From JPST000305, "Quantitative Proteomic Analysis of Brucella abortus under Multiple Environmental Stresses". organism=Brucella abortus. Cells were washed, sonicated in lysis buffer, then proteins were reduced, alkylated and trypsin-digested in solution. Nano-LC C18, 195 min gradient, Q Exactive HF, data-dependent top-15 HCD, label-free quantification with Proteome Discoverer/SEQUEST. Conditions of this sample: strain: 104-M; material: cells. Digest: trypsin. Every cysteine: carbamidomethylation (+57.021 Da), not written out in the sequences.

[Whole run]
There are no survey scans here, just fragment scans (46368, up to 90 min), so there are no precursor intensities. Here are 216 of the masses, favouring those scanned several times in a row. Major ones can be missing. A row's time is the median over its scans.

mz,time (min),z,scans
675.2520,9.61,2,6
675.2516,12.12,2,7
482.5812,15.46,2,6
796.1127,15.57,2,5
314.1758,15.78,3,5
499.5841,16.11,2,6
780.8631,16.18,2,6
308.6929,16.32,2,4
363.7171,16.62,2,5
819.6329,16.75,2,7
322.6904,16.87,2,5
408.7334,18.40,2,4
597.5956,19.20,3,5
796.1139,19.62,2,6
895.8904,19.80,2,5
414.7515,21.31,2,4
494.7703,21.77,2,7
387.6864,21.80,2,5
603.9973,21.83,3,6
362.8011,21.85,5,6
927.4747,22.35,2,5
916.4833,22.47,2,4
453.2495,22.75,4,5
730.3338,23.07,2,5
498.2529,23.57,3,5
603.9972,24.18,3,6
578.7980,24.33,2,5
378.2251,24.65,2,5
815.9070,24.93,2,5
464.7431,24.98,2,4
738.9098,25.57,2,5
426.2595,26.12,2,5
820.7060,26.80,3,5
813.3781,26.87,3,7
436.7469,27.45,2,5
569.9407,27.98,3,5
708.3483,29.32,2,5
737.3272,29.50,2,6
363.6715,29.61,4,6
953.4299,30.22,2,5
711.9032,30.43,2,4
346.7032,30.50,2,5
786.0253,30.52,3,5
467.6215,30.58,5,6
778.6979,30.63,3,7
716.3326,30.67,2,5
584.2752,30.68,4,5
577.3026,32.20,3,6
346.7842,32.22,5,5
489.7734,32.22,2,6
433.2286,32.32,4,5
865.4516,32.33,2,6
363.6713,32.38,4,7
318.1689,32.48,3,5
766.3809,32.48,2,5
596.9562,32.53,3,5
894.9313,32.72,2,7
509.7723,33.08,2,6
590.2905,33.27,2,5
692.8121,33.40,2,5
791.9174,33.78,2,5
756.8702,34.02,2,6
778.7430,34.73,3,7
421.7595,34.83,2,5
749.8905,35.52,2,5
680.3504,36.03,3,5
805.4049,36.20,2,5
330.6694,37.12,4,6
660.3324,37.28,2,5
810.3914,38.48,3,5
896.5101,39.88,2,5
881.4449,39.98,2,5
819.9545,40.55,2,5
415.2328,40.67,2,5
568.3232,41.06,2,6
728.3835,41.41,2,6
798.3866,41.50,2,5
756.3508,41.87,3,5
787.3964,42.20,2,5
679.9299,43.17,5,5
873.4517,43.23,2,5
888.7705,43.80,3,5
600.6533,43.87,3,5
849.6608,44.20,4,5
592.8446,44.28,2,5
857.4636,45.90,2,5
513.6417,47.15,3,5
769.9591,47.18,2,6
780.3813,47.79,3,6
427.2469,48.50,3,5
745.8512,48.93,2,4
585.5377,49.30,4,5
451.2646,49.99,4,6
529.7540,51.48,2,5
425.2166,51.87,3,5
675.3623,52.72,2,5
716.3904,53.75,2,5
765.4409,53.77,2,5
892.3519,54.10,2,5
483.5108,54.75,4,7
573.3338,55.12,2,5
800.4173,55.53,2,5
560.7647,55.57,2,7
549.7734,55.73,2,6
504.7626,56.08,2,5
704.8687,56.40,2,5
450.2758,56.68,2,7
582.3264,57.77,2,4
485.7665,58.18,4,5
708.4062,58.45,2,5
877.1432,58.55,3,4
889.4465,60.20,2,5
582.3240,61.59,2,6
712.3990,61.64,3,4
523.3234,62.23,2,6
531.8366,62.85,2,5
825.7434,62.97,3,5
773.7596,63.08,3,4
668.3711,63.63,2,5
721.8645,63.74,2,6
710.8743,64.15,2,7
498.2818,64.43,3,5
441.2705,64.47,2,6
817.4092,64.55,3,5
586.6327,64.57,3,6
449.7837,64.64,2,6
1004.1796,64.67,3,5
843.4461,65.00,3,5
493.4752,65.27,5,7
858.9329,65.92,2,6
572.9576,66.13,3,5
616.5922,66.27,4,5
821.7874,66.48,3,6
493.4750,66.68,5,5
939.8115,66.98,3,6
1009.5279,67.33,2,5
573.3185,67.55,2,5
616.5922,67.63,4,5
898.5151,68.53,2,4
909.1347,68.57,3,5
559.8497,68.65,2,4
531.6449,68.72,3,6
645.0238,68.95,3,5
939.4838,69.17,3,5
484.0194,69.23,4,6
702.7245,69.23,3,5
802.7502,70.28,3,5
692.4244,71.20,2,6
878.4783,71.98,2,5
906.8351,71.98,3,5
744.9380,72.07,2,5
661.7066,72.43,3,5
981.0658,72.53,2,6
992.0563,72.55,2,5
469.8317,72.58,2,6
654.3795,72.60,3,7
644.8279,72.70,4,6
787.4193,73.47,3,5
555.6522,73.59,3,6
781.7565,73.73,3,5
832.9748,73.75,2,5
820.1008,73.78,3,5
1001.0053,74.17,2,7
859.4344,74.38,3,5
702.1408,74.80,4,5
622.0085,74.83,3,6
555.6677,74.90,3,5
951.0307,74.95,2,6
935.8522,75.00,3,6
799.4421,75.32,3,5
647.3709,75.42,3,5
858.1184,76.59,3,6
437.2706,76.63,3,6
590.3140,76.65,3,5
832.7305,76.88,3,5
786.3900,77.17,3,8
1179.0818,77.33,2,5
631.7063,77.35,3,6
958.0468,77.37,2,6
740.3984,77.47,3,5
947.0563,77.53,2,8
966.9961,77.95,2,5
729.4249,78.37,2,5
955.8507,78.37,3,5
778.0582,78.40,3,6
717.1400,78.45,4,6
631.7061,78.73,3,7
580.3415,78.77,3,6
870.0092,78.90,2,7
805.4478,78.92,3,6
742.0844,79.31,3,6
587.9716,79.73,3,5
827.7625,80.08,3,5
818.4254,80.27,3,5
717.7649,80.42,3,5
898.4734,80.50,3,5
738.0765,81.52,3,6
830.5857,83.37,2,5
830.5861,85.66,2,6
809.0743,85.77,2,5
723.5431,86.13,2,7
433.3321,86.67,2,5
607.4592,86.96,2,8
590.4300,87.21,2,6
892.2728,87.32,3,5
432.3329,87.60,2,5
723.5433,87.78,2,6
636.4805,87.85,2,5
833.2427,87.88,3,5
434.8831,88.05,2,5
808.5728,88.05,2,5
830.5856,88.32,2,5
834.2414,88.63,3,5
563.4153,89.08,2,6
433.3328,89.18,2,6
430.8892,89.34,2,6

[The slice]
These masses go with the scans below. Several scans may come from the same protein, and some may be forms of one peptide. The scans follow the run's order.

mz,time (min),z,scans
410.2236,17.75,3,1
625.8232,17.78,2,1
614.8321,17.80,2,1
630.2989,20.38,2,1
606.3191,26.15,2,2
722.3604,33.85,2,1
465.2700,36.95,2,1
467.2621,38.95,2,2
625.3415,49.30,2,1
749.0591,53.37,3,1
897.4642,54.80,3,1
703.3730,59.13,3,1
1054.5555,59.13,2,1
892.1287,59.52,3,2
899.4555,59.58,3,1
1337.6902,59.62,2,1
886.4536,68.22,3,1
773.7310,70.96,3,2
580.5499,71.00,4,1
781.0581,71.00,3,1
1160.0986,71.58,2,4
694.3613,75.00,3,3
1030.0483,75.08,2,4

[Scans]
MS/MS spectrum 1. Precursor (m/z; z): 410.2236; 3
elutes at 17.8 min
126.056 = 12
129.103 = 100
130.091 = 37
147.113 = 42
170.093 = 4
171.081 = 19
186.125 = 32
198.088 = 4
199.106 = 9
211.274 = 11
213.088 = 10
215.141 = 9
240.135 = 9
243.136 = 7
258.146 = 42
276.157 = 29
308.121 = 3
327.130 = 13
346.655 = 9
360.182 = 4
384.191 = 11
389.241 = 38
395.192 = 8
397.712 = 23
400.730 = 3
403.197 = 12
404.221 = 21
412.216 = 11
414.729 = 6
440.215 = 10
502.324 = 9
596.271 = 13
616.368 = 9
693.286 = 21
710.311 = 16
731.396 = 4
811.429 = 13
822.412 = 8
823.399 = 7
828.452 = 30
Marked peaks: 147.113 is y1, 276.157 is y2, 389.241 is y3, 502.324 is y4, 616.368 is y5, 731.396 is y6, 828.452 is y7, 414.729 is y7 2+, 129.103 is y1-H2O, 258.146 is y2-H2O, 811.429 is y7-NH3, 198.088 is b2-H2O, 384.191 is b4-NH3, 596.271 is b6-NH3, 710.311 is b7-NH3, 822.412 is b8-H2O, 823.399 is b8-NH3, 404.221 is prec-H2O 3+, 186.125 is internal-GK, 213.088 is internal-PD, 215.141 is internal-IE-CO, 243.136 is internal-IE, 327.130 is internal-PDN, 440.215 is internal-PDNI
Peptide call: QSGKPDNIIEK
Assignment confidence: 99%
Competing matches: -
Source protein: Elongation factor Ts (tsf, Q57CX8)

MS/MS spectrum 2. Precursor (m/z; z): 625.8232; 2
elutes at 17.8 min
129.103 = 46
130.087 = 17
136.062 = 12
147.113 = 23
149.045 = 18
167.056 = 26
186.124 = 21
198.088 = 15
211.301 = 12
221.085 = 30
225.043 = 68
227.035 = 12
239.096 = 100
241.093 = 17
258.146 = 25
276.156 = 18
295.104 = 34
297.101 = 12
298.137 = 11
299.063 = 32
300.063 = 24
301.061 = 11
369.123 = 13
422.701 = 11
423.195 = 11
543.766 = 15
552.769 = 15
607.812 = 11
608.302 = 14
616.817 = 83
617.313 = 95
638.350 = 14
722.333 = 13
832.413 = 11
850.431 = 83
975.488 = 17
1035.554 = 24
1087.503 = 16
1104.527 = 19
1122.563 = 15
Against scan 1, the neutral mass is about 21.98 Da heavier. Recurring here: scan 1's y1 and y2. Moved by the same mass: that scan's y7 to 850.431.
Marked peaks: 147.113 is y1, 276.156 is y2, 850.431 is y7, 1035.554 is y9, 1122.563 is y10, 975.488 is b9, 1104.527 is b10, 552.769 is b10 2+, 129.103 is y1-H2O, 130.087 is y1-NH3, 258.146 is y2-H2O, 832.413 is y7-H2O, 198.088 is b2-H2O, 422.701 is b8-H2O 2+, 423.195 is b8-NH3 2+, 1087.503 is b10-NH3, 543.766 is b10-H2O 2+, 616.817 is prec-H2O 2+, 617.313 is prec-NH3 2+, 186.124 is internal-GK
Peptide call: QSGKPDNIIEK + a sodium ion in place of a proton (+21.982 Da) (site open)
Assignment confidence: 90%
Competing matches: -
Source protein: Elongation factor Ts (tsf, Q57CX8)

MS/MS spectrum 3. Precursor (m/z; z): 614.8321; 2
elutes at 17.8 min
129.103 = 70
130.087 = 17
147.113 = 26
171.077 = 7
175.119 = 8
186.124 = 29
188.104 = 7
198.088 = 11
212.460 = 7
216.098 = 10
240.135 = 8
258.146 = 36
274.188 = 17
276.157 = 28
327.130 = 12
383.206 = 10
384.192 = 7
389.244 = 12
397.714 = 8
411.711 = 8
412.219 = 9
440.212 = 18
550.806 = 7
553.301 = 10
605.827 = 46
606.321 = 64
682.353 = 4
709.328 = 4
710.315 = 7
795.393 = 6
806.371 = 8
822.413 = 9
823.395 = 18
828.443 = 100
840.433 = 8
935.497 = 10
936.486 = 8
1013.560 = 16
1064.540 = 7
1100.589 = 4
The same neutral mass as scan 1, at another charge and at about the same time. Shared peaks include that scan's y1, y2, y3 and y7.
Marked peaks: 147.113 is y1, 276.157 is y2, 389.244 is y3, 828.443 is y7, 1013.560 is y9, 1100.589 is y10, 550.806 is y10 2+, 216.098 is b2, 840.433 is b8, 129.103 is y1-H2O, 130.087 is y1-NH3, 258.146 is y2-H2O, 198.088 is b2-H2O, 383.206 is b4-H2O, 384.192 is b4-NH3, 709.328 is b7-H2O, 710.315 is b7-NH3, 822.413 is b8-H2O, 823.395 is b8-NH3, 411.711 is b8-H2O 2+, 935.497 is b9-H2O, 936.486 is b9-NH3, 1064.540 is b10-H2O, 188.104 is a2, 605.827 is prec-H2O 2+, 606.321 is prec-NH3 2+, 186.124 is internal-GK, 327.130 is internal-PDN, 553.301 is internal-PDNII
Peptide call: QSGKPDNIIEK
Assignment confidence: 99%
Competing matches: -
Source protein: Elongation factor Ts (tsf, Q57CX8)

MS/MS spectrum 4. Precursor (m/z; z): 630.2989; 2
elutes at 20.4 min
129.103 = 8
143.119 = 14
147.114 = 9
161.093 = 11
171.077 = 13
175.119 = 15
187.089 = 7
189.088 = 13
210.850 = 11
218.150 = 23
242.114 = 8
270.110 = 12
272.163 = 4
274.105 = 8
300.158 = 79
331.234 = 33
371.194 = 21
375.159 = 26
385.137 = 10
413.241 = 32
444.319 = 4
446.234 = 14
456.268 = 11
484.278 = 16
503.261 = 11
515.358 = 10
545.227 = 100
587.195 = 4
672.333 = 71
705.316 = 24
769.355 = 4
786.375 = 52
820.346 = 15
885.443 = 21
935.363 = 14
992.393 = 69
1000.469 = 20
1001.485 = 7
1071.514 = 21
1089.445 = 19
Marked peaks: 175.119 is y1, 446.234 is y4, 672.333 is y6, 786.375 is y7, 885.443 is y8, 1000.469 is y9, 1071.514 is y10, 189.088 is b2, 769.355 is y7-NH3, 171.077 is b2-H2O, 242.114 is b3-H2O, 161.093 is a2, 274.105 is internal-SAD
Peptide call: TSADVNPEAAER
Assignment confidence: 99%
Competing matches: -
Source protein: Elongation factor Ts (tsf, Q57CX8)

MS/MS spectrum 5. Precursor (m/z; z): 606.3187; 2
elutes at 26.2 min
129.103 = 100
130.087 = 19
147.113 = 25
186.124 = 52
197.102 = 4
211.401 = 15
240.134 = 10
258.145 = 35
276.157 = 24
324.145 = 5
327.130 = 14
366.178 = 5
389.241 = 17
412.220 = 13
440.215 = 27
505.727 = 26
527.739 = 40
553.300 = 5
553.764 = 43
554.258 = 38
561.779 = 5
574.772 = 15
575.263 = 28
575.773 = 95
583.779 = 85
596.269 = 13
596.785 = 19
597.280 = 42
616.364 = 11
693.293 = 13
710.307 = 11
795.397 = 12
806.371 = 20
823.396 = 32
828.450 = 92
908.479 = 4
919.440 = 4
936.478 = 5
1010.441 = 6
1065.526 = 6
Compared with scan 1, the neutral mass is about 17.03 Da lighter. Recurring here: scan 1's y1, y2, y3, y5 and y7.
Marked peaks: 147.113 is y1, 276.157 is y2, 389.241 is y3, 616.364 is y5, 828.450 is y7, 596.269 is b6, 710.307 is b7, 823.396 is b8, 936.478 is b9, 1065.526 is b10, 129.103 is y1-H2O, 130.087 is y1-NH3, 258.145 is y2-H2O, 366.178 is b4-H2O, 693.293 is b7-NH3, 806.371 is b8-NH3, 919.440 is b9-NH3, 795.397 is a8, 908.479 is a9, 327.130 is internal-PDN, 440.215 is internal-PDNI, 553.300 is internal-PDNII
Peptide call: (pyro)-QSGKPDNIIEK
Assignment confidence: 99%
Competing matches: -
Source protein: Elongation factor Ts (tsf, Q57CX8)

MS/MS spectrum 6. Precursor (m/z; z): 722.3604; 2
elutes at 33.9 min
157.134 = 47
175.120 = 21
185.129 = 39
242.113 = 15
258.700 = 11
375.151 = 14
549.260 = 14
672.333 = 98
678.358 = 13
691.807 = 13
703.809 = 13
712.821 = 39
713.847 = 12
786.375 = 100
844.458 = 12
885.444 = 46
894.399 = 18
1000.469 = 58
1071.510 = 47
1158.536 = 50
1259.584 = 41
Relative to scan 4, the neutral mass is about 184.12 Da heavier. Recurring here: that scan's y1, y6, y7, y8, y9 and y10.
Marked peaks: 175.120 is y1, 672.333 is y6, 786.375 is y7, 885.444 is y8, 1000.469 is y9, 1071.510 is y10, 1158.536 is y11, 1259.584 is y12, 185.129 is b2, 157.134 is a2, 713.847 is prec-NH3 2+, 375.151 is internal-TSAD
Peptide call: ALTSADVNPEAAER
Assignment confidence: 99%
Competing matches: -
Source protein: Elongation factor Ts (tsf, Q57CX8)

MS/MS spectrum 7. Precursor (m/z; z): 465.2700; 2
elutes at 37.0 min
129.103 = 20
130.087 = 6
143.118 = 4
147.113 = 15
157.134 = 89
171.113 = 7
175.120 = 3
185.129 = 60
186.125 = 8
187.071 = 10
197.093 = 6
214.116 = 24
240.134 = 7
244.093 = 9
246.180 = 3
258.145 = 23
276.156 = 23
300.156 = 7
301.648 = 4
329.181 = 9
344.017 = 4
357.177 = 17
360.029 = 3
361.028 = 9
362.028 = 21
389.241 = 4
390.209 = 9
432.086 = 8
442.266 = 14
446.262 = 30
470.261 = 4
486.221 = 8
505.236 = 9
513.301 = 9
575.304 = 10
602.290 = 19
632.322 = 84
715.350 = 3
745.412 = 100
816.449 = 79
Marked peaks: 147.113 is y1, 276.156 is y2, 389.241 is y3, 446.262 is y4, 575.304 is y5, 632.322 is y6, 745.412 is y7, 816.449 is y8, 185.129 is b2, 129.103 is y1-H2O, 130.087 is y1-NH3, 258.145 is y2-H2O, 157.134 is a2, 143.118 is internal-LG-CO, 171.113 is internal-LG, 187.071 is internal-GE, 244.093 is internal-GEG, 300.156 is internal-LGE, 357.177 is internal-LGEG
Peptide call: IALGEGIEK
Assignment confidence: 99%
Competing matches: -
Source protein: Elongation factor Ts (tsf, Q57CX8)

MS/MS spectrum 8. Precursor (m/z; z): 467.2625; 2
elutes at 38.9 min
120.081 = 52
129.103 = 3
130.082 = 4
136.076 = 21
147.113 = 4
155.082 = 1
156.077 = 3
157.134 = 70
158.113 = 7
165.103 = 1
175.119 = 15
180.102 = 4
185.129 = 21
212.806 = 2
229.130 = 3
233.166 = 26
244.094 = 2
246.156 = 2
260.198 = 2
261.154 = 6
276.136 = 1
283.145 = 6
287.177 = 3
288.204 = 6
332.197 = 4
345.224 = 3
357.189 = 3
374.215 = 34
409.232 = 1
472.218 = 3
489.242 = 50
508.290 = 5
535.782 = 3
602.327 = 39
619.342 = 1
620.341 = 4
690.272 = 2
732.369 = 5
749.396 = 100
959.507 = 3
Marked peaks: 175.119 is y1, 246.156 is y2, 374.215 is y3, 489.242 is y4, 602.327 is y5, 749.396 is y6, 185.129 is b2, 332.197 is b3, 229.130 is y2-NH3, 357.189 is y3-NH3, 472.218 is y4-NH3, 732.369 is y6-NH3, 157.134 is a2, 244.094 is internal-DQ, 120.081 is F immonium
Peptide call: AIFIDQAR
Assignment confidence: 99%
Competing matches: -
Source protein: Elongation factor Ts (tsf, Q57CX8)

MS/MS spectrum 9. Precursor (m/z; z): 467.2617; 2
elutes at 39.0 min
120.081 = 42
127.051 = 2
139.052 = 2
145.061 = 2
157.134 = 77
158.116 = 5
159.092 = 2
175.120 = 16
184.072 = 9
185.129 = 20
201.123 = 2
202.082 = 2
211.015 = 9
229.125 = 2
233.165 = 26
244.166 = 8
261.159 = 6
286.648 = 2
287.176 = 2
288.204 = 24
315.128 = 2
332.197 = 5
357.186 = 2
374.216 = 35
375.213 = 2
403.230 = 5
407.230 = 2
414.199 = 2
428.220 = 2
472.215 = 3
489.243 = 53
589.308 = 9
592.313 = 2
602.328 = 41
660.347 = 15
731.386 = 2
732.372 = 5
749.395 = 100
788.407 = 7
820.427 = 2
The same precursor as scan 8 and at about the same time. The peaks in common include scan 8's b2, b3, y1, y3, y4, y5 and y6.
Marked peaks: 175.120 is y1, 374.216 is y3, 489.243 is y4, 602.328 is y5, 749.395 is y6, 185.129 is b2, 332.197 is b3, 357.186 is y3-NH3, 472.215 is y4-NH3, 731.386 is y6-H2O, 732.372 is y6-NH3, 157.134 is a2, 233.165 is internal-IF-CO, 261.159 is internal-IF, 315.128 is internal-DQA, 120.081 is F immonium
Peptide call: AIFIDQAR
Assignment confidence: 99%
Competing matches: -
Source protein: Elongation factor Ts (tsf, Q57CX8)
Another precursor seems to contribute: GSGAAWDLR (2+, m/z 466.73): 145.061 is b2, 202.082 is b3, 288.204 is y2, 403.230 is y3, 589.308 is y4, 660.347 is y5, 788.407 is y7

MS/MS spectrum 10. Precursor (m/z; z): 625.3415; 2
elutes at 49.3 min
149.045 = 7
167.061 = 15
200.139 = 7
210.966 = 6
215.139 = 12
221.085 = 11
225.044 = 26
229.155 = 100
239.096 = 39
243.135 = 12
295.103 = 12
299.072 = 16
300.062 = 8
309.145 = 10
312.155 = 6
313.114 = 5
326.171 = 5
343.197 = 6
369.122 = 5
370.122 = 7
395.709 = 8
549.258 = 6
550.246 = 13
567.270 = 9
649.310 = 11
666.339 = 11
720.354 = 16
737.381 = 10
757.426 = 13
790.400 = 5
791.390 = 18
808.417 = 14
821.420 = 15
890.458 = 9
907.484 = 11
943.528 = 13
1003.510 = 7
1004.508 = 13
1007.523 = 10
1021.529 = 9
Marked peaks: 229.155 is y2, 343.197 is y3, 567.270 is b5, 666.339 is b6, 737.381 is b7, 808.417 is b8, 907.484 is b9, 1021.529 is b10, 326.171 is y3-NH3, 549.258 is b5-H2O, 550.246 is b5-NH3, 649.310 is b6-NH3, 720.354 is b7-NH3, 790.400 is b8-H2O, 791.390 is b8-NH3, 395.709 is b8-H2O 2+, 890.458 is b9-NH3, 1003.510 is b10-H2O, 1004.508 is b10-NH3, 200.139 is a2
Peptide call: QVAMHVAAVNPL
Assignment confidence: 99%
Competing matches: -
Source protein: Elongation factor Ts (tsf, Q57CX8)

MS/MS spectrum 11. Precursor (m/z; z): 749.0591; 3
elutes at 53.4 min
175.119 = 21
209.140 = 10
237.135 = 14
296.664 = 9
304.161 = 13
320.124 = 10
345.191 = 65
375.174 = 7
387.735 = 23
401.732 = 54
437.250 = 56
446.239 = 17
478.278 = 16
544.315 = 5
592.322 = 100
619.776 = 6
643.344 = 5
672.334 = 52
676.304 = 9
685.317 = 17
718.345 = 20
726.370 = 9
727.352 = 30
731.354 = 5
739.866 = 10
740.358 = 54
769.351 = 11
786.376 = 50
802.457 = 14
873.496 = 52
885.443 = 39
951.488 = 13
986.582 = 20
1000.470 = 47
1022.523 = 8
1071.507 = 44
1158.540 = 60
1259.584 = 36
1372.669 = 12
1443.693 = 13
Against scan 6, the neutral mass is about 801.45 Da heavier. Shared peaks include that scan's y1, y6, y7, y8, y9, y10, y11 and y12. Moved by the same mass: scan 6's b2 to 986.582 (b10 here).
Marked peaks: 175.119 is y1, 304.161 is y2, 446.239 is y4, 672.334 is y6, 786.376 is y7, 885.443 is y8, 1000.470 is y9, 1071.507 is y10, 1158.540 is y11, 1259.584 is y12, 1372.669 is y13, 237.135 is b2, 478.278 is b5, 592.322 is b6, 296.664 is b6 2+, 345.191 is b7 2+, 802.457 is b8, 401.732 is b8 2+, 873.496 is b9, 437.250 is b9 2+, 986.582 is b10, 544.315 is b11 2+, 769.351 is y7-NH3, 209.140 is a2
Peptide call: HVAAVNPLALTSADVNPEAAER
Assignment confidence: 99%
Competing matches: -
Source protein: Elongation factor Ts (tsf, Q57CX8)

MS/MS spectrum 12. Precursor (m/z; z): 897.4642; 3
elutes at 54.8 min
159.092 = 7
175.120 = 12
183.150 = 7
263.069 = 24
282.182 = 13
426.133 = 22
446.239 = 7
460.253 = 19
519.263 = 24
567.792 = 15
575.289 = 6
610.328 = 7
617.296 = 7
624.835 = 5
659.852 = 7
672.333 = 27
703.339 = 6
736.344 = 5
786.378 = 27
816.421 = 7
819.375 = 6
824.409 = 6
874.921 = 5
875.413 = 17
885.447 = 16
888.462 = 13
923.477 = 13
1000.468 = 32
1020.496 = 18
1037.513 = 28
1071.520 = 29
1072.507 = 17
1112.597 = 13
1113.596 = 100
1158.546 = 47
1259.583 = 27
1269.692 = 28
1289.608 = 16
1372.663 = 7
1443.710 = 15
Against scan 11, the neutral mass is about 445.22 Da heavier. Shared peaks include that scan's y6, y7, y8, y9, y10, y11, y12 and y13. Shifted by that mass, divided by the ion's charge: that scan's b5 to 923.477 (b9 here), b6 2+ to 519.263 (b10 2+ here), b7 2+ to 567.792 (b11 2+ here), b9 2+ to 659.852 (b13 2+ here).
Marked peaks: 175.120 is y1, 446.239 is y4, 575.289 is y5, 672.333 is y6, 786.378 is y7, 885.447 is y8, 1000.468 is y9, 1071.520 is y10, 1158.546 is y11, 1259.583 is y12, 1372.663 is y13, 1443.710 is y14, 824.409 is b8, 923.477 is b9, 1037.513 is b10, 519.263 is b10 2+, 567.792 is b11 2+, 659.852 is b13 2+, 736.344 is b7-NH3, 1020.496 is b10-NH3, 282.182 is internal-PLA
Peptide call: QVAM(ox)HVAAVNPLALTSADVNPEAAER
Assignment confidence: 90%
Competing matches: -
Source protein: Elongation factor Ts (tsf, Q57CX8)

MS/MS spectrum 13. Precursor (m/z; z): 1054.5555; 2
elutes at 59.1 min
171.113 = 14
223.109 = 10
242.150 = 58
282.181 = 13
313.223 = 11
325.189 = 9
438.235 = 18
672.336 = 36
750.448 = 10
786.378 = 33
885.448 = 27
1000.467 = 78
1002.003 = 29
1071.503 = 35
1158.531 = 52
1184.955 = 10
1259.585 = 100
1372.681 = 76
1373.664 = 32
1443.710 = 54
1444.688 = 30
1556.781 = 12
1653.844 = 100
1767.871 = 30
Compared with scan 11, the neutral mass is about 137.06 Da lighter. The peaks in common include scan 11's y6, y7, y8, y9, y10, y11, y12 and y13.
Marked peaks: 672.336 is y6, 786.378 is y7, 885.448 is y8, 1000.467 is y9, 1071.503 is y10, 1158.531 is y11, 1259.585 is y12, 1372.681 is y13, 1443.710 is y14, 1556.781 is y15, 1653.844 is y16, 1767.871 is y17, 171.113 is b2, 242.150 is b3, 438.235 is b5-NH3, 282.181 is internal-PLA, 325.189 is internal-NPL
Peptide call: VAAVNPLALTSADVNPEAAER
Assignment confidence: 99%
Competing matches: -
Source protein: Elongation factor Ts (tsf, Q57CX8)

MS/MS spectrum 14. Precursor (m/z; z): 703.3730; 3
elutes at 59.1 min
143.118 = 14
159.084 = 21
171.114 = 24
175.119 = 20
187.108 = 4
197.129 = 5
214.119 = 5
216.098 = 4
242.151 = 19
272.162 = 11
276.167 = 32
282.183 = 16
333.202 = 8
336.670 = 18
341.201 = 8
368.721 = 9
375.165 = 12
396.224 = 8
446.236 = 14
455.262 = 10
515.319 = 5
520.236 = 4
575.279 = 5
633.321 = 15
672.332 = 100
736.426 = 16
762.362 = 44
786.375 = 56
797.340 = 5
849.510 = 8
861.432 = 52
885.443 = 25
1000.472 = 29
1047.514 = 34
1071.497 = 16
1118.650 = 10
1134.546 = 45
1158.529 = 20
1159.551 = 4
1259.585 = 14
The same neutral mass as scan 13, in a different charge state and at about the same time. Shared peaks include that scan's b2, b3, y6, y7, y8, y9, y11 and y12.
Marked peaks: 175.119 is y1, 446.236 is y4, 575.279 is y5, 672.332 is y6, 336.670 is y6 2+, 786.375 is y7, 885.443 is y8, 1000.472 is y9, 1158.529 is y11, 1259.585 is y12, 171.114 is b2, 242.151 is b3, 455.262 is b5, 143.118 is a2, 214.119 is internal-VN, 282.183 is internal-PLA, 396.224 is internal-NPLA
Peptide call: VAAVNPLALTSADVNPEAAER
Assignment confidence: 99%
Competing matches: -
Source protein: Elongation factor Ts (tsf, Q57CX8)

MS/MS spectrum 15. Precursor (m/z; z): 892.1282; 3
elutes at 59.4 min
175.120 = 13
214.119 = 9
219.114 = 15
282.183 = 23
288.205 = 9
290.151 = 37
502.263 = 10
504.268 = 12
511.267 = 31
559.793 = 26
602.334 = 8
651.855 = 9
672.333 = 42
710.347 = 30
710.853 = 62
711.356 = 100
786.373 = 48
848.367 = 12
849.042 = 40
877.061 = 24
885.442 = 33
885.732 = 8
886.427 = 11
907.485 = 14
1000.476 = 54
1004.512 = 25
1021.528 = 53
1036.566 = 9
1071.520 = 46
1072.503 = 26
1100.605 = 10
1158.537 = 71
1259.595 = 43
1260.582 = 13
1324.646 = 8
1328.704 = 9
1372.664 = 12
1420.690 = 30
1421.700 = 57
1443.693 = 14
Compared with scan 12, this peptide measures about 16.01 Da lighter. The peaks in common include scan 12's y7, y8, y9, y10, y11, y12, y13 and y14. Moved by the same mass, divided by the ion's charge: scan 12's b9 to 907.485, b10 to 1021.528, b10 2+ to 511.267, b11 2+ to 559.793, b13 2+ to 651.855.
Marked peaks: 175.120 is y1, 672.333 is y6, 786.373 is y7, 885.442 is y8, 1000.476 is y9, 1071.520 is y10, 1158.537 is y11, 1259.595 is y12, 1372.664 is y13, 1443.693 is y14, 907.485 is b9, 1021.528 is b10, 511.267 is b10 2+, 559.793 is b11 2+, 651.855 is b13 2+, 1004.512 is b10-NH3, 502.263 is b10-H2O 2+, 214.119 is internal-VN, 282.183 is internal-PLA
Peptide call: QVAMHVAAVNPLALTSADVNPEAAER
Assignment confidence: 99%
Competing matches: -
Source protein: Elongation factor Ts (tsf, Q57CX8)

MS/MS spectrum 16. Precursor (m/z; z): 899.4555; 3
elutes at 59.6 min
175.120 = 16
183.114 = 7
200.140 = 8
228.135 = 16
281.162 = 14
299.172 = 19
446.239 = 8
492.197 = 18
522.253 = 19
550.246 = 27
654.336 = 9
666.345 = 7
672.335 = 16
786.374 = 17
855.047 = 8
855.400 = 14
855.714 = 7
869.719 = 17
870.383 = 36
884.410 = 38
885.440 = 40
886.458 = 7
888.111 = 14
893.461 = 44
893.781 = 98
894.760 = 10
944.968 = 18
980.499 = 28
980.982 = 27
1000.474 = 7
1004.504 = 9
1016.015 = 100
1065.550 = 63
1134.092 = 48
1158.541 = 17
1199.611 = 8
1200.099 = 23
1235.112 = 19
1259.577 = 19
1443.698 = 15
Marked peaks: no ion series assigned
Peptide call: none found

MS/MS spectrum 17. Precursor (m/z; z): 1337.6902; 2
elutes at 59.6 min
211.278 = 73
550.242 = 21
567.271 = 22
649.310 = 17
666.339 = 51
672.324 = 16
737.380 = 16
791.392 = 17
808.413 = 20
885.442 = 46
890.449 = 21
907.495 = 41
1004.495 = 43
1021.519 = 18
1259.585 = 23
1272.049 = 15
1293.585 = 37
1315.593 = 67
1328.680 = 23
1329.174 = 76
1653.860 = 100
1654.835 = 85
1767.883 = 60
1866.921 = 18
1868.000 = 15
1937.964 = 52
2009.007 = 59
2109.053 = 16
Same neutral mass as scan 15, at another charge and at about the same time. Shared peaks include that scan's b9, b10, y6, y8 and y12.
Marked peaks: 672.324 is y6, 885.442 is y8, 1259.585 is y12, 1653.860 is y16, 1767.883 is y17, 1866.921 is y18, 1937.964 is y19, 2009.007 is y20, 567.271 is b5, 666.339 is b6, 737.380 is b7, 808.413 is b8, 907.495 is b9, 1021.519 is b10, 550.242 is b5-NH3, 649.310 is b6-NH3, 791.392 is b8-NH3, 890.449 is b9-NH3, 1004.495 is b10-NH3, 1328.680 is prec-H2O 2+, 1329.174 is prec-NH3 2+
Peptide call: QVAMHVAAVNPLALTSADVNPEAAER
Assignment confidence: 90%
Competing matches: -
Source protein: Elongation factor Ts (tsf, Q57CX8)

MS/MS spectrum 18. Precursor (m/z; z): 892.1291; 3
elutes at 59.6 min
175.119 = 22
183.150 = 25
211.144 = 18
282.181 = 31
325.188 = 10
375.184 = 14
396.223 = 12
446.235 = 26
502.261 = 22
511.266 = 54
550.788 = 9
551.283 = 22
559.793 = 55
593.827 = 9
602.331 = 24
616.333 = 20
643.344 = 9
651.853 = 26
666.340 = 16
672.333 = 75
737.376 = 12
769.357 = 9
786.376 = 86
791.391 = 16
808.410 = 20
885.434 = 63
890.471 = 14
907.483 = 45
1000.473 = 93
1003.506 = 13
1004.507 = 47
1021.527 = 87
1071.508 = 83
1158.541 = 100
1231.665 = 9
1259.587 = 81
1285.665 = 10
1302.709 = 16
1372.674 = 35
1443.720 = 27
The same neutral mass as scan 17, in a different charge state and at about the same time. Shared peaks include that scan's b6, b7, b8, b9, b10, y6 and y12.
Marked peaks: 175.119 is y1, 446.235 is y4, 672.333 is y6, 786.376 is y7, 1000.473 is y9, 1071.508 is y10, 1158.541 is y11, 1259.587 is y12, 1372.674 is y13, 1443.720 is y14, 666.340 is b6, 737.376 is b7, 808.410 is b8, 907.483 is b9, 1021.527 is b10, 511.266 is b10 2+, 559.793 is b11 2+, 1231.665 is b12, 616.333 is b12 2+, 1302.709 is b13, 651.853 is b13 2+, 791.391 is b8-NH3, 1004.507 is b10-NH3, 502.261 is b10-H2O 2+, 550.788 is b11-H2O 2+, 551.283 is b11-NH3 2+, 1285.665 is b13-NH3, 643.344 is b13-NH3 2+, 183.150 is internal-PL-CO, 211.144 is internal-PL, 282.181 is internal-PLA, 325.188 is internal-NPL, 396.223 is internal-NPLA
Peptide call: QVAMHVAAVNPLALTSADVNPEAAER
Assignment confidence: 99%
Competing matches: -
Source protein: Elongation factor Ts (tsf, Q57CX8)

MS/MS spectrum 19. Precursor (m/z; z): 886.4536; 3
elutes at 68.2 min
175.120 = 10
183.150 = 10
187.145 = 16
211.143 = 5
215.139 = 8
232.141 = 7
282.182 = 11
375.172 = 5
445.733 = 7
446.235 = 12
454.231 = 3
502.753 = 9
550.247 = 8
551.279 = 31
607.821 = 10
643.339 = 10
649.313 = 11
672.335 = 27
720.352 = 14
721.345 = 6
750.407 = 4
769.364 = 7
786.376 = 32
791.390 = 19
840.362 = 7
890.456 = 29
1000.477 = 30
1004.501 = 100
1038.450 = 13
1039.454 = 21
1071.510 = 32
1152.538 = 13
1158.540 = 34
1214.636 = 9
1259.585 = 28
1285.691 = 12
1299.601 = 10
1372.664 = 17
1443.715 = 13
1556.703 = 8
Compared with scan 15, this peptide measures about 17.02 Da lighter. The peaks in common include that scan's y6, y7, y9, y10, y11, y12, y13 and y14. Moved by the same mass, divided by the ion's charge: scan 15's b9 to 890.456, b10 to 1004.501, b10 2+ to 502.753, b11 2+ to 551.279, b13 2+ to 643.339.
Marked peaks: 175.120 is y1, 446.235 is y4, 672.335 is y6, 786.376 is y7, 1000.477 is y9, 1071.510 is y10, 1158.540 is y11, 1259.585 is y12, 1372.664 is y13, 1443.715 is y14, 550.247 is b5, 649.313 is b6, 720.352 is b7, 791.390 is b8, 890.456 is b9, 445.733 is b9 2+, 1004.501 is b10, 502.753 is b10 2+, 551.279 is b11 2+, 1214.636 is b12, 607.821 is b12 2+, 643.339 is b13 2+, 750.407 is b15 2+, 183.150 is internal-PL-CO, 187.145 is internal-LT-CO, 211.143 is internal-PL, 215.139 is internal-LT, 282.182 is internal-PLA
Peptide call: (pyro)-QVAMHVAAVNPLALTSADVNPEAAER
Assignment confidence: 99%
Competing matches: -
Source protein: Elongation factor Ts (tsf, Q57CX8)

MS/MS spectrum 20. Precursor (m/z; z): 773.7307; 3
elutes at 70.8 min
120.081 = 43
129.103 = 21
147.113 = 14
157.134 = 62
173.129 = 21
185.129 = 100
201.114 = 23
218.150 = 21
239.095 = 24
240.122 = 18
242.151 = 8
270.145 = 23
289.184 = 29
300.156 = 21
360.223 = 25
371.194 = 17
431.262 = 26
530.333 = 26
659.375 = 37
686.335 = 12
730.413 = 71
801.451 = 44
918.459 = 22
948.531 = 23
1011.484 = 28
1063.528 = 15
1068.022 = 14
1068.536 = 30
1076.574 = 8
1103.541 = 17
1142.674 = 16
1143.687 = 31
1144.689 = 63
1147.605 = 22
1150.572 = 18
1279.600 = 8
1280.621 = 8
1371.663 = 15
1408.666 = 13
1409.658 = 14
Marked peaks: 147.113 is y1, 218.150 is y2, 289.184 is y3, 360.223 is y4, 431.262 is y5, 530.333 is y6, 659.375 is y7, 730.413 is y8, 801.451 is y9, 948.531 is y10, 1063.528 is y11, 1150.572 is y12, 1279.600 is y13, 1408.666 is y14, 918.459 is y18 2+, 1011.484 is y20 2+, 1068.022 is y21 2+, 1103.541 is y22 2+, 185.129 is b2, 1371.663 is b13, 686.335 is b13 2+, 129.103 is y1-H2O, 157.134 is a2, 242.151 is internal-ALG, 300.156 is internal-LGE, 371.194 is internal-ALGE, 120.081 is F immonium, 1409.658 is y14 iso1
Peptide call: IALGEGIEKEESDFAAEVAAAAK
Assignment confidence: 99%
Competing matches: -
Source protein: Elongation factor Ts (tsf, Q57CX8)

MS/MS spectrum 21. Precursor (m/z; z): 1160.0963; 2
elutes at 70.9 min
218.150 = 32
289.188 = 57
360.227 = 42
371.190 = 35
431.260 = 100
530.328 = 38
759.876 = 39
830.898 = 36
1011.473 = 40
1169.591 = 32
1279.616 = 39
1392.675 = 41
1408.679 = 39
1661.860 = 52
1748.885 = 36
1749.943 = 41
The same neutral mass as scan 20, at another charge and at about the same time. The peaks in common include scan 20's y2, y3, y4, y5, y6, y13, y14 and y20 2+.
Marked peaks: 218.150 is y2, 289.188 is y3, 360.227 is y4, 431.260 is y5, 530.328 is y6, 1279.616 is y13, 1408.679 is y14, 1011.473 is y20 2+, 1169.591 is b11, 759.876 is b14 2+, 830.898 is b16 2+, 371.190 is internal-ALGE
Peptide call: IALGEGIEKEESDFAAEVAAAAK
Assignment confidence: 99%
Competing matches: -
Source protein: Elongation factor Ts (tsf, Q57CX8)

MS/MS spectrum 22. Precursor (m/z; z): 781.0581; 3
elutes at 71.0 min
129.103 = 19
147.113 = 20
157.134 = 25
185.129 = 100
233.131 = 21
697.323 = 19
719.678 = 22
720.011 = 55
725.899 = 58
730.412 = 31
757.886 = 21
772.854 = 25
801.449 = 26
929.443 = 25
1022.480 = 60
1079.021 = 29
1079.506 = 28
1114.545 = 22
Marked peaks: 147.113 is y1, 730.412 is y8, 801.449 is y9, 929.443 is y18 2+, 1022.480 is y20 2+, 1079.021 is y21 2+, 1114.545 is y22 2+, 185.129 is b2, 697.323 is b13 2+, 129.103 is y1-H2O, 157.134 is a2
Peptide call: IALGEGIEKEESDFAAEVAAAAK and a sodium ion in place of a proton (+21.982 Da), position not fixed by the fragments
Assignment confidence: 40%
Competing matches: -
Source protein: Elongation factor Ts (tsf, Q57CX8), if the peptide is right

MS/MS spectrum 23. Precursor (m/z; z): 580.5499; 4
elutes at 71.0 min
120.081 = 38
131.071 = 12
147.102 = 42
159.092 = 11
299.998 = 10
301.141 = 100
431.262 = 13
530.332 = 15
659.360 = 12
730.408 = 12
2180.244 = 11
The same neutral mass as scan 20, at another charge and at about the same time. Recurring here: scan 20's y5, y6, y7 and y8.
Marked peaks: 431.262 is y5, 530.332 is y6, 659.360 is y7, 730.408 is y8, 120.081 is F immonium
Peptide call: IALGEGIEKEESDFAAEVAAAAK
Assignment confidence: 60%
Competing matches: -
Source protein: Elongation factor Ts (tsf, Q57CX8), if the peptide is right

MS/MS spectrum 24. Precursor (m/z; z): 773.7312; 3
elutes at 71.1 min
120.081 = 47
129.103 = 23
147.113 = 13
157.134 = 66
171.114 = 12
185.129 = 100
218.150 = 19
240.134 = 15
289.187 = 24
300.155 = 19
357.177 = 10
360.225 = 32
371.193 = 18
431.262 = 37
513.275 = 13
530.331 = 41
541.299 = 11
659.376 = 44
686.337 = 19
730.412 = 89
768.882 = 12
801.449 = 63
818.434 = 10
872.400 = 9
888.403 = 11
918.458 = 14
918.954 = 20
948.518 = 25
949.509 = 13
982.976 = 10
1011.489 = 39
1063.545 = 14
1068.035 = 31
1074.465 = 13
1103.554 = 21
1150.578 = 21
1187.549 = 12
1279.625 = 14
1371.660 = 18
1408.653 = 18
Same precursor as scan 20 and at about the same time. Shared peaks include that scan's y11, y12, y13, y14, y18 2+, y20 2+, y21 2+ and y22 2+.
Marked peaks: 147.113 is y1, 218.150 is y2, 289.187 is y3, 360.225 is y4, 431.262 is y5, 530.331 is y6, 659.376 is y7, 730.412 is y8, 801.449 is y9, 948.518 is y10, 1063.545 is y11, 1150.578 is y12, 1279.625 is y13, 1408.653 is y14, 768.882 is y15 2+, 918.458 is y18 2+, 982.976 is y19 2+, 1011.489 is y20 2+, 1068.035 is y21 2+, 1103.554 is y22 2+, 185.129 is b2, 541.299 is b6, 1371.660 is b13, 686.337 is b13 2+, 129.103 is y1-H2O, 157.134 is a2, 171.114 is internal-LG, 300.155 is internal-LGE, 357.177 is internal-LGEG, 371.193 is internal-ALGE, 120.081 is F immonium, 918.954 is y18 2+ iso1
Peptide call: IALGEGIEKEESDFAAEVAAAAK
Assignment confidence: 99%
Competing matches: -
Source protein: Elongation factor Ts (tsf, Q57CX8)

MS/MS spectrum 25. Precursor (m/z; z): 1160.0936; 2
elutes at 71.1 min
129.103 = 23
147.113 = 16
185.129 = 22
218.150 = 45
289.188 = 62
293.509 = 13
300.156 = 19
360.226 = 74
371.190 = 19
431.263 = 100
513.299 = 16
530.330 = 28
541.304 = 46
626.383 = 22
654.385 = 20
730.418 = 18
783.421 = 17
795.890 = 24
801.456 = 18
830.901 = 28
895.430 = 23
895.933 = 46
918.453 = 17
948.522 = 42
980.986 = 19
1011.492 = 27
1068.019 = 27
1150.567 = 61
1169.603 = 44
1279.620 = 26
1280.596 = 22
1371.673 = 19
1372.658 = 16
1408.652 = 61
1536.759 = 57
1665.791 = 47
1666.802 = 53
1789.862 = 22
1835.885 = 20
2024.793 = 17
Same neutral mass as scan 24, at another charge and at about the same time. Shared peaks include scan 24's y9, y10, y12, y13, y14, y18 2+, y20 2+ and y21 2+.
Marked peaks: 147.113 is y1, 218.150 is y2, 289.188 is y3, 360.226 is y4, 431.263 is y5, 530.330 is y6, 730.418 is y8, 801.456 is y9, 948.522 is y10, 1150.567 is y12, 1279.620 is y13, 1408.652 is y14, 1536.759 is y15, 1665.791 is y16, 1835.885 is y18, 918.453 is y18 2+, 1011.492 is y20 2+, 1068.019 is y21 2+, 185.129 is b2, 541.304 is b6, 654.385 is b7, 783.421 is b8, 1169.603 is b11, 1371.673 is b13, 830.901 is b16 2+, 1789.862 is b17, 895.430 is b17 2+, 129.103 is y1-H2O, 513.299 is y6-NH3, 300.156 is internal-LGE, 371.190 is internal-ALGE, 895.933 is b17 2+ iso1, 1666.802 is y16 iso1
Peptide call: IALGEGIEKEESDFAAEVAAAAK
Assignment confidence: 99%
Competing matches: -
Source protein: Elongation factor Ts (tsf, Q57CX8)

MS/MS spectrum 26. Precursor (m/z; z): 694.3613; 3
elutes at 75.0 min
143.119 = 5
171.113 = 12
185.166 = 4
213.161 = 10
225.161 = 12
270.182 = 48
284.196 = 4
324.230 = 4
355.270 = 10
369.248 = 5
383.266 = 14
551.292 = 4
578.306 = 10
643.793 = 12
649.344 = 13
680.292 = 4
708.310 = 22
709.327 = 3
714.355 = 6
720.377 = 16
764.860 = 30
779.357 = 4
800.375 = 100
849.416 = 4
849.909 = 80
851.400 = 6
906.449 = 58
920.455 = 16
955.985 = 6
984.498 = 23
Marked peaks: 578.306 is y5, 649.344 is y6, 720.377 is y7, 849.416 is y8, 920.455 is y9, 643.793 is y13 2+, 708.310 is y14 2+, 764.860 is y15 2+, 800.375 is y16 2+, 849.909 is y17 2+, 906.449 is y18 2+, 955.985 is y19 2+, 984.498 is y20 2+, 171.113 is b2, 270.182 is b3, 383.266 is b4, 143.119 is a2, 355.270 is a4, 185.166 is internal-VL-CO, 213.161 is internal-VL, 284.196 is internal-LVA, 369.248 is internal-GVLV
Peptide call: LGVLVAIETAGDAEAAQAFGR plus a sodium ion in place of a proton (+21.982 Da), site not determined
Assignment confidence: 90%
Competing matches: -
Source protein: Elongation factor Ts (tsf, Q57CX8)

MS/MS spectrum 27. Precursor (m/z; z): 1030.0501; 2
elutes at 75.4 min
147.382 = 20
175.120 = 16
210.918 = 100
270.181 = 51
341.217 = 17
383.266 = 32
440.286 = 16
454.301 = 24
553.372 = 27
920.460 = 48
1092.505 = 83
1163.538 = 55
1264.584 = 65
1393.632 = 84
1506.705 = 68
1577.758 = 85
Against scan 26, the neutral mass is about 21.98 Da lighter. Recurring here: scan 26's b3, b4 and y9.
Marked peaks: 175.120 is y1, 920.460 is y9, 1092.505 is y11, 1163.538 is y12, 1264.584 is y13, 1393.632 is y14, 1506.705 is y15, 1577.758 is y16, 270.181 is b3, 383.266 is b4, 553.372 is b6
Peptide call: LGVLVAIETAGDAEAAQAFGR
Assignment confidence: 99%
Competing matches: -
Source protein: Elongation factor Ts (tsf, Q57CX8)

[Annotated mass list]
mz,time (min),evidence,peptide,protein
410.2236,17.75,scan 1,QSGKPDNIIEK,tsf
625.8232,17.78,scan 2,"QSGKPDNIIEK, carrying a sodium ion in place of a proton (+21.982 Da) at an undetermined site",tsf
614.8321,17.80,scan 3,QSGKPDNIIEK,tsf
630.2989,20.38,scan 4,TSADVNPEAAER,tsf
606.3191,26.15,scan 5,(pyro)-QSGKPDNIIEK,tsf
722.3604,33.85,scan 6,ALTSADVNPEAAER,tsf
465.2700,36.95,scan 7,IALGEGIEK,tsf
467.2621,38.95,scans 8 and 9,AIFIDQAR,tsf
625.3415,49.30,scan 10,QVAMHVAAVNPL,tsf
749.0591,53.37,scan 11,HVAAVNPLALTSADVNPEAAER,tsf
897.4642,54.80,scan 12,QVAM(ox)HVAAVNPLALTSADVNPEAAER,tsf
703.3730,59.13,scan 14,VAAVNPLALTSADVNPEAAER,tsf
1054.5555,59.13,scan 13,VAAVNPLALTSADVNPEAAER,tsf
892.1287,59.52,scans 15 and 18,QVAMHVAAVNPLALTSADVNPEAAER,tsf
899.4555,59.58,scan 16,unlabelled,-
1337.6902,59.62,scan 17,QVAMHVAAVNPLALTSADVNPEAAER,tsf
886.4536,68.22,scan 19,(pyro)-QVAMHVAAVNPLALTSADVNPEAAER,tsf
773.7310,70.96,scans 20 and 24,IALGEGIEKEESDFAAEVAAAAK,tsf
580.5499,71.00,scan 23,IALGEGIEKEESDFAAEVAAAAK (uncertain),"tsf, if the peptide is right"
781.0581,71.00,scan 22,"IALGEGIEKEESDFAAEVAAAAK and a sodium ion in place of a proton (+21.982 Da), position not fixed by the fragments (only a guess)","tsf, if the peptide is right"
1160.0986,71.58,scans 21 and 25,IALGEGIEKEESDFAAEVAAAAK,tsf
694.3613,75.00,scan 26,"LGVLVAIETAGDAEAAQAFGR plus a sodium ion in place of a proton (+21.982 Da), site not determined",tsf
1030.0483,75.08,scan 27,LGVLVAIETAGDAEAAQAFGR,tsf

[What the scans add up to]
- Scans 1, 2, 3, 4, 5, 6, 7, 8, 9, 10, 11, 12, 13, 14, 15, 17, 18, 19, 20, 21, 24, 25, 26 and 27: 11 peptides of Elongation factor Ts (tsf, Q57CX8). These scans cover residues 164-210, 213-231 and 282-304 of its 305 residues. Scans 22 and 23 may belong here too.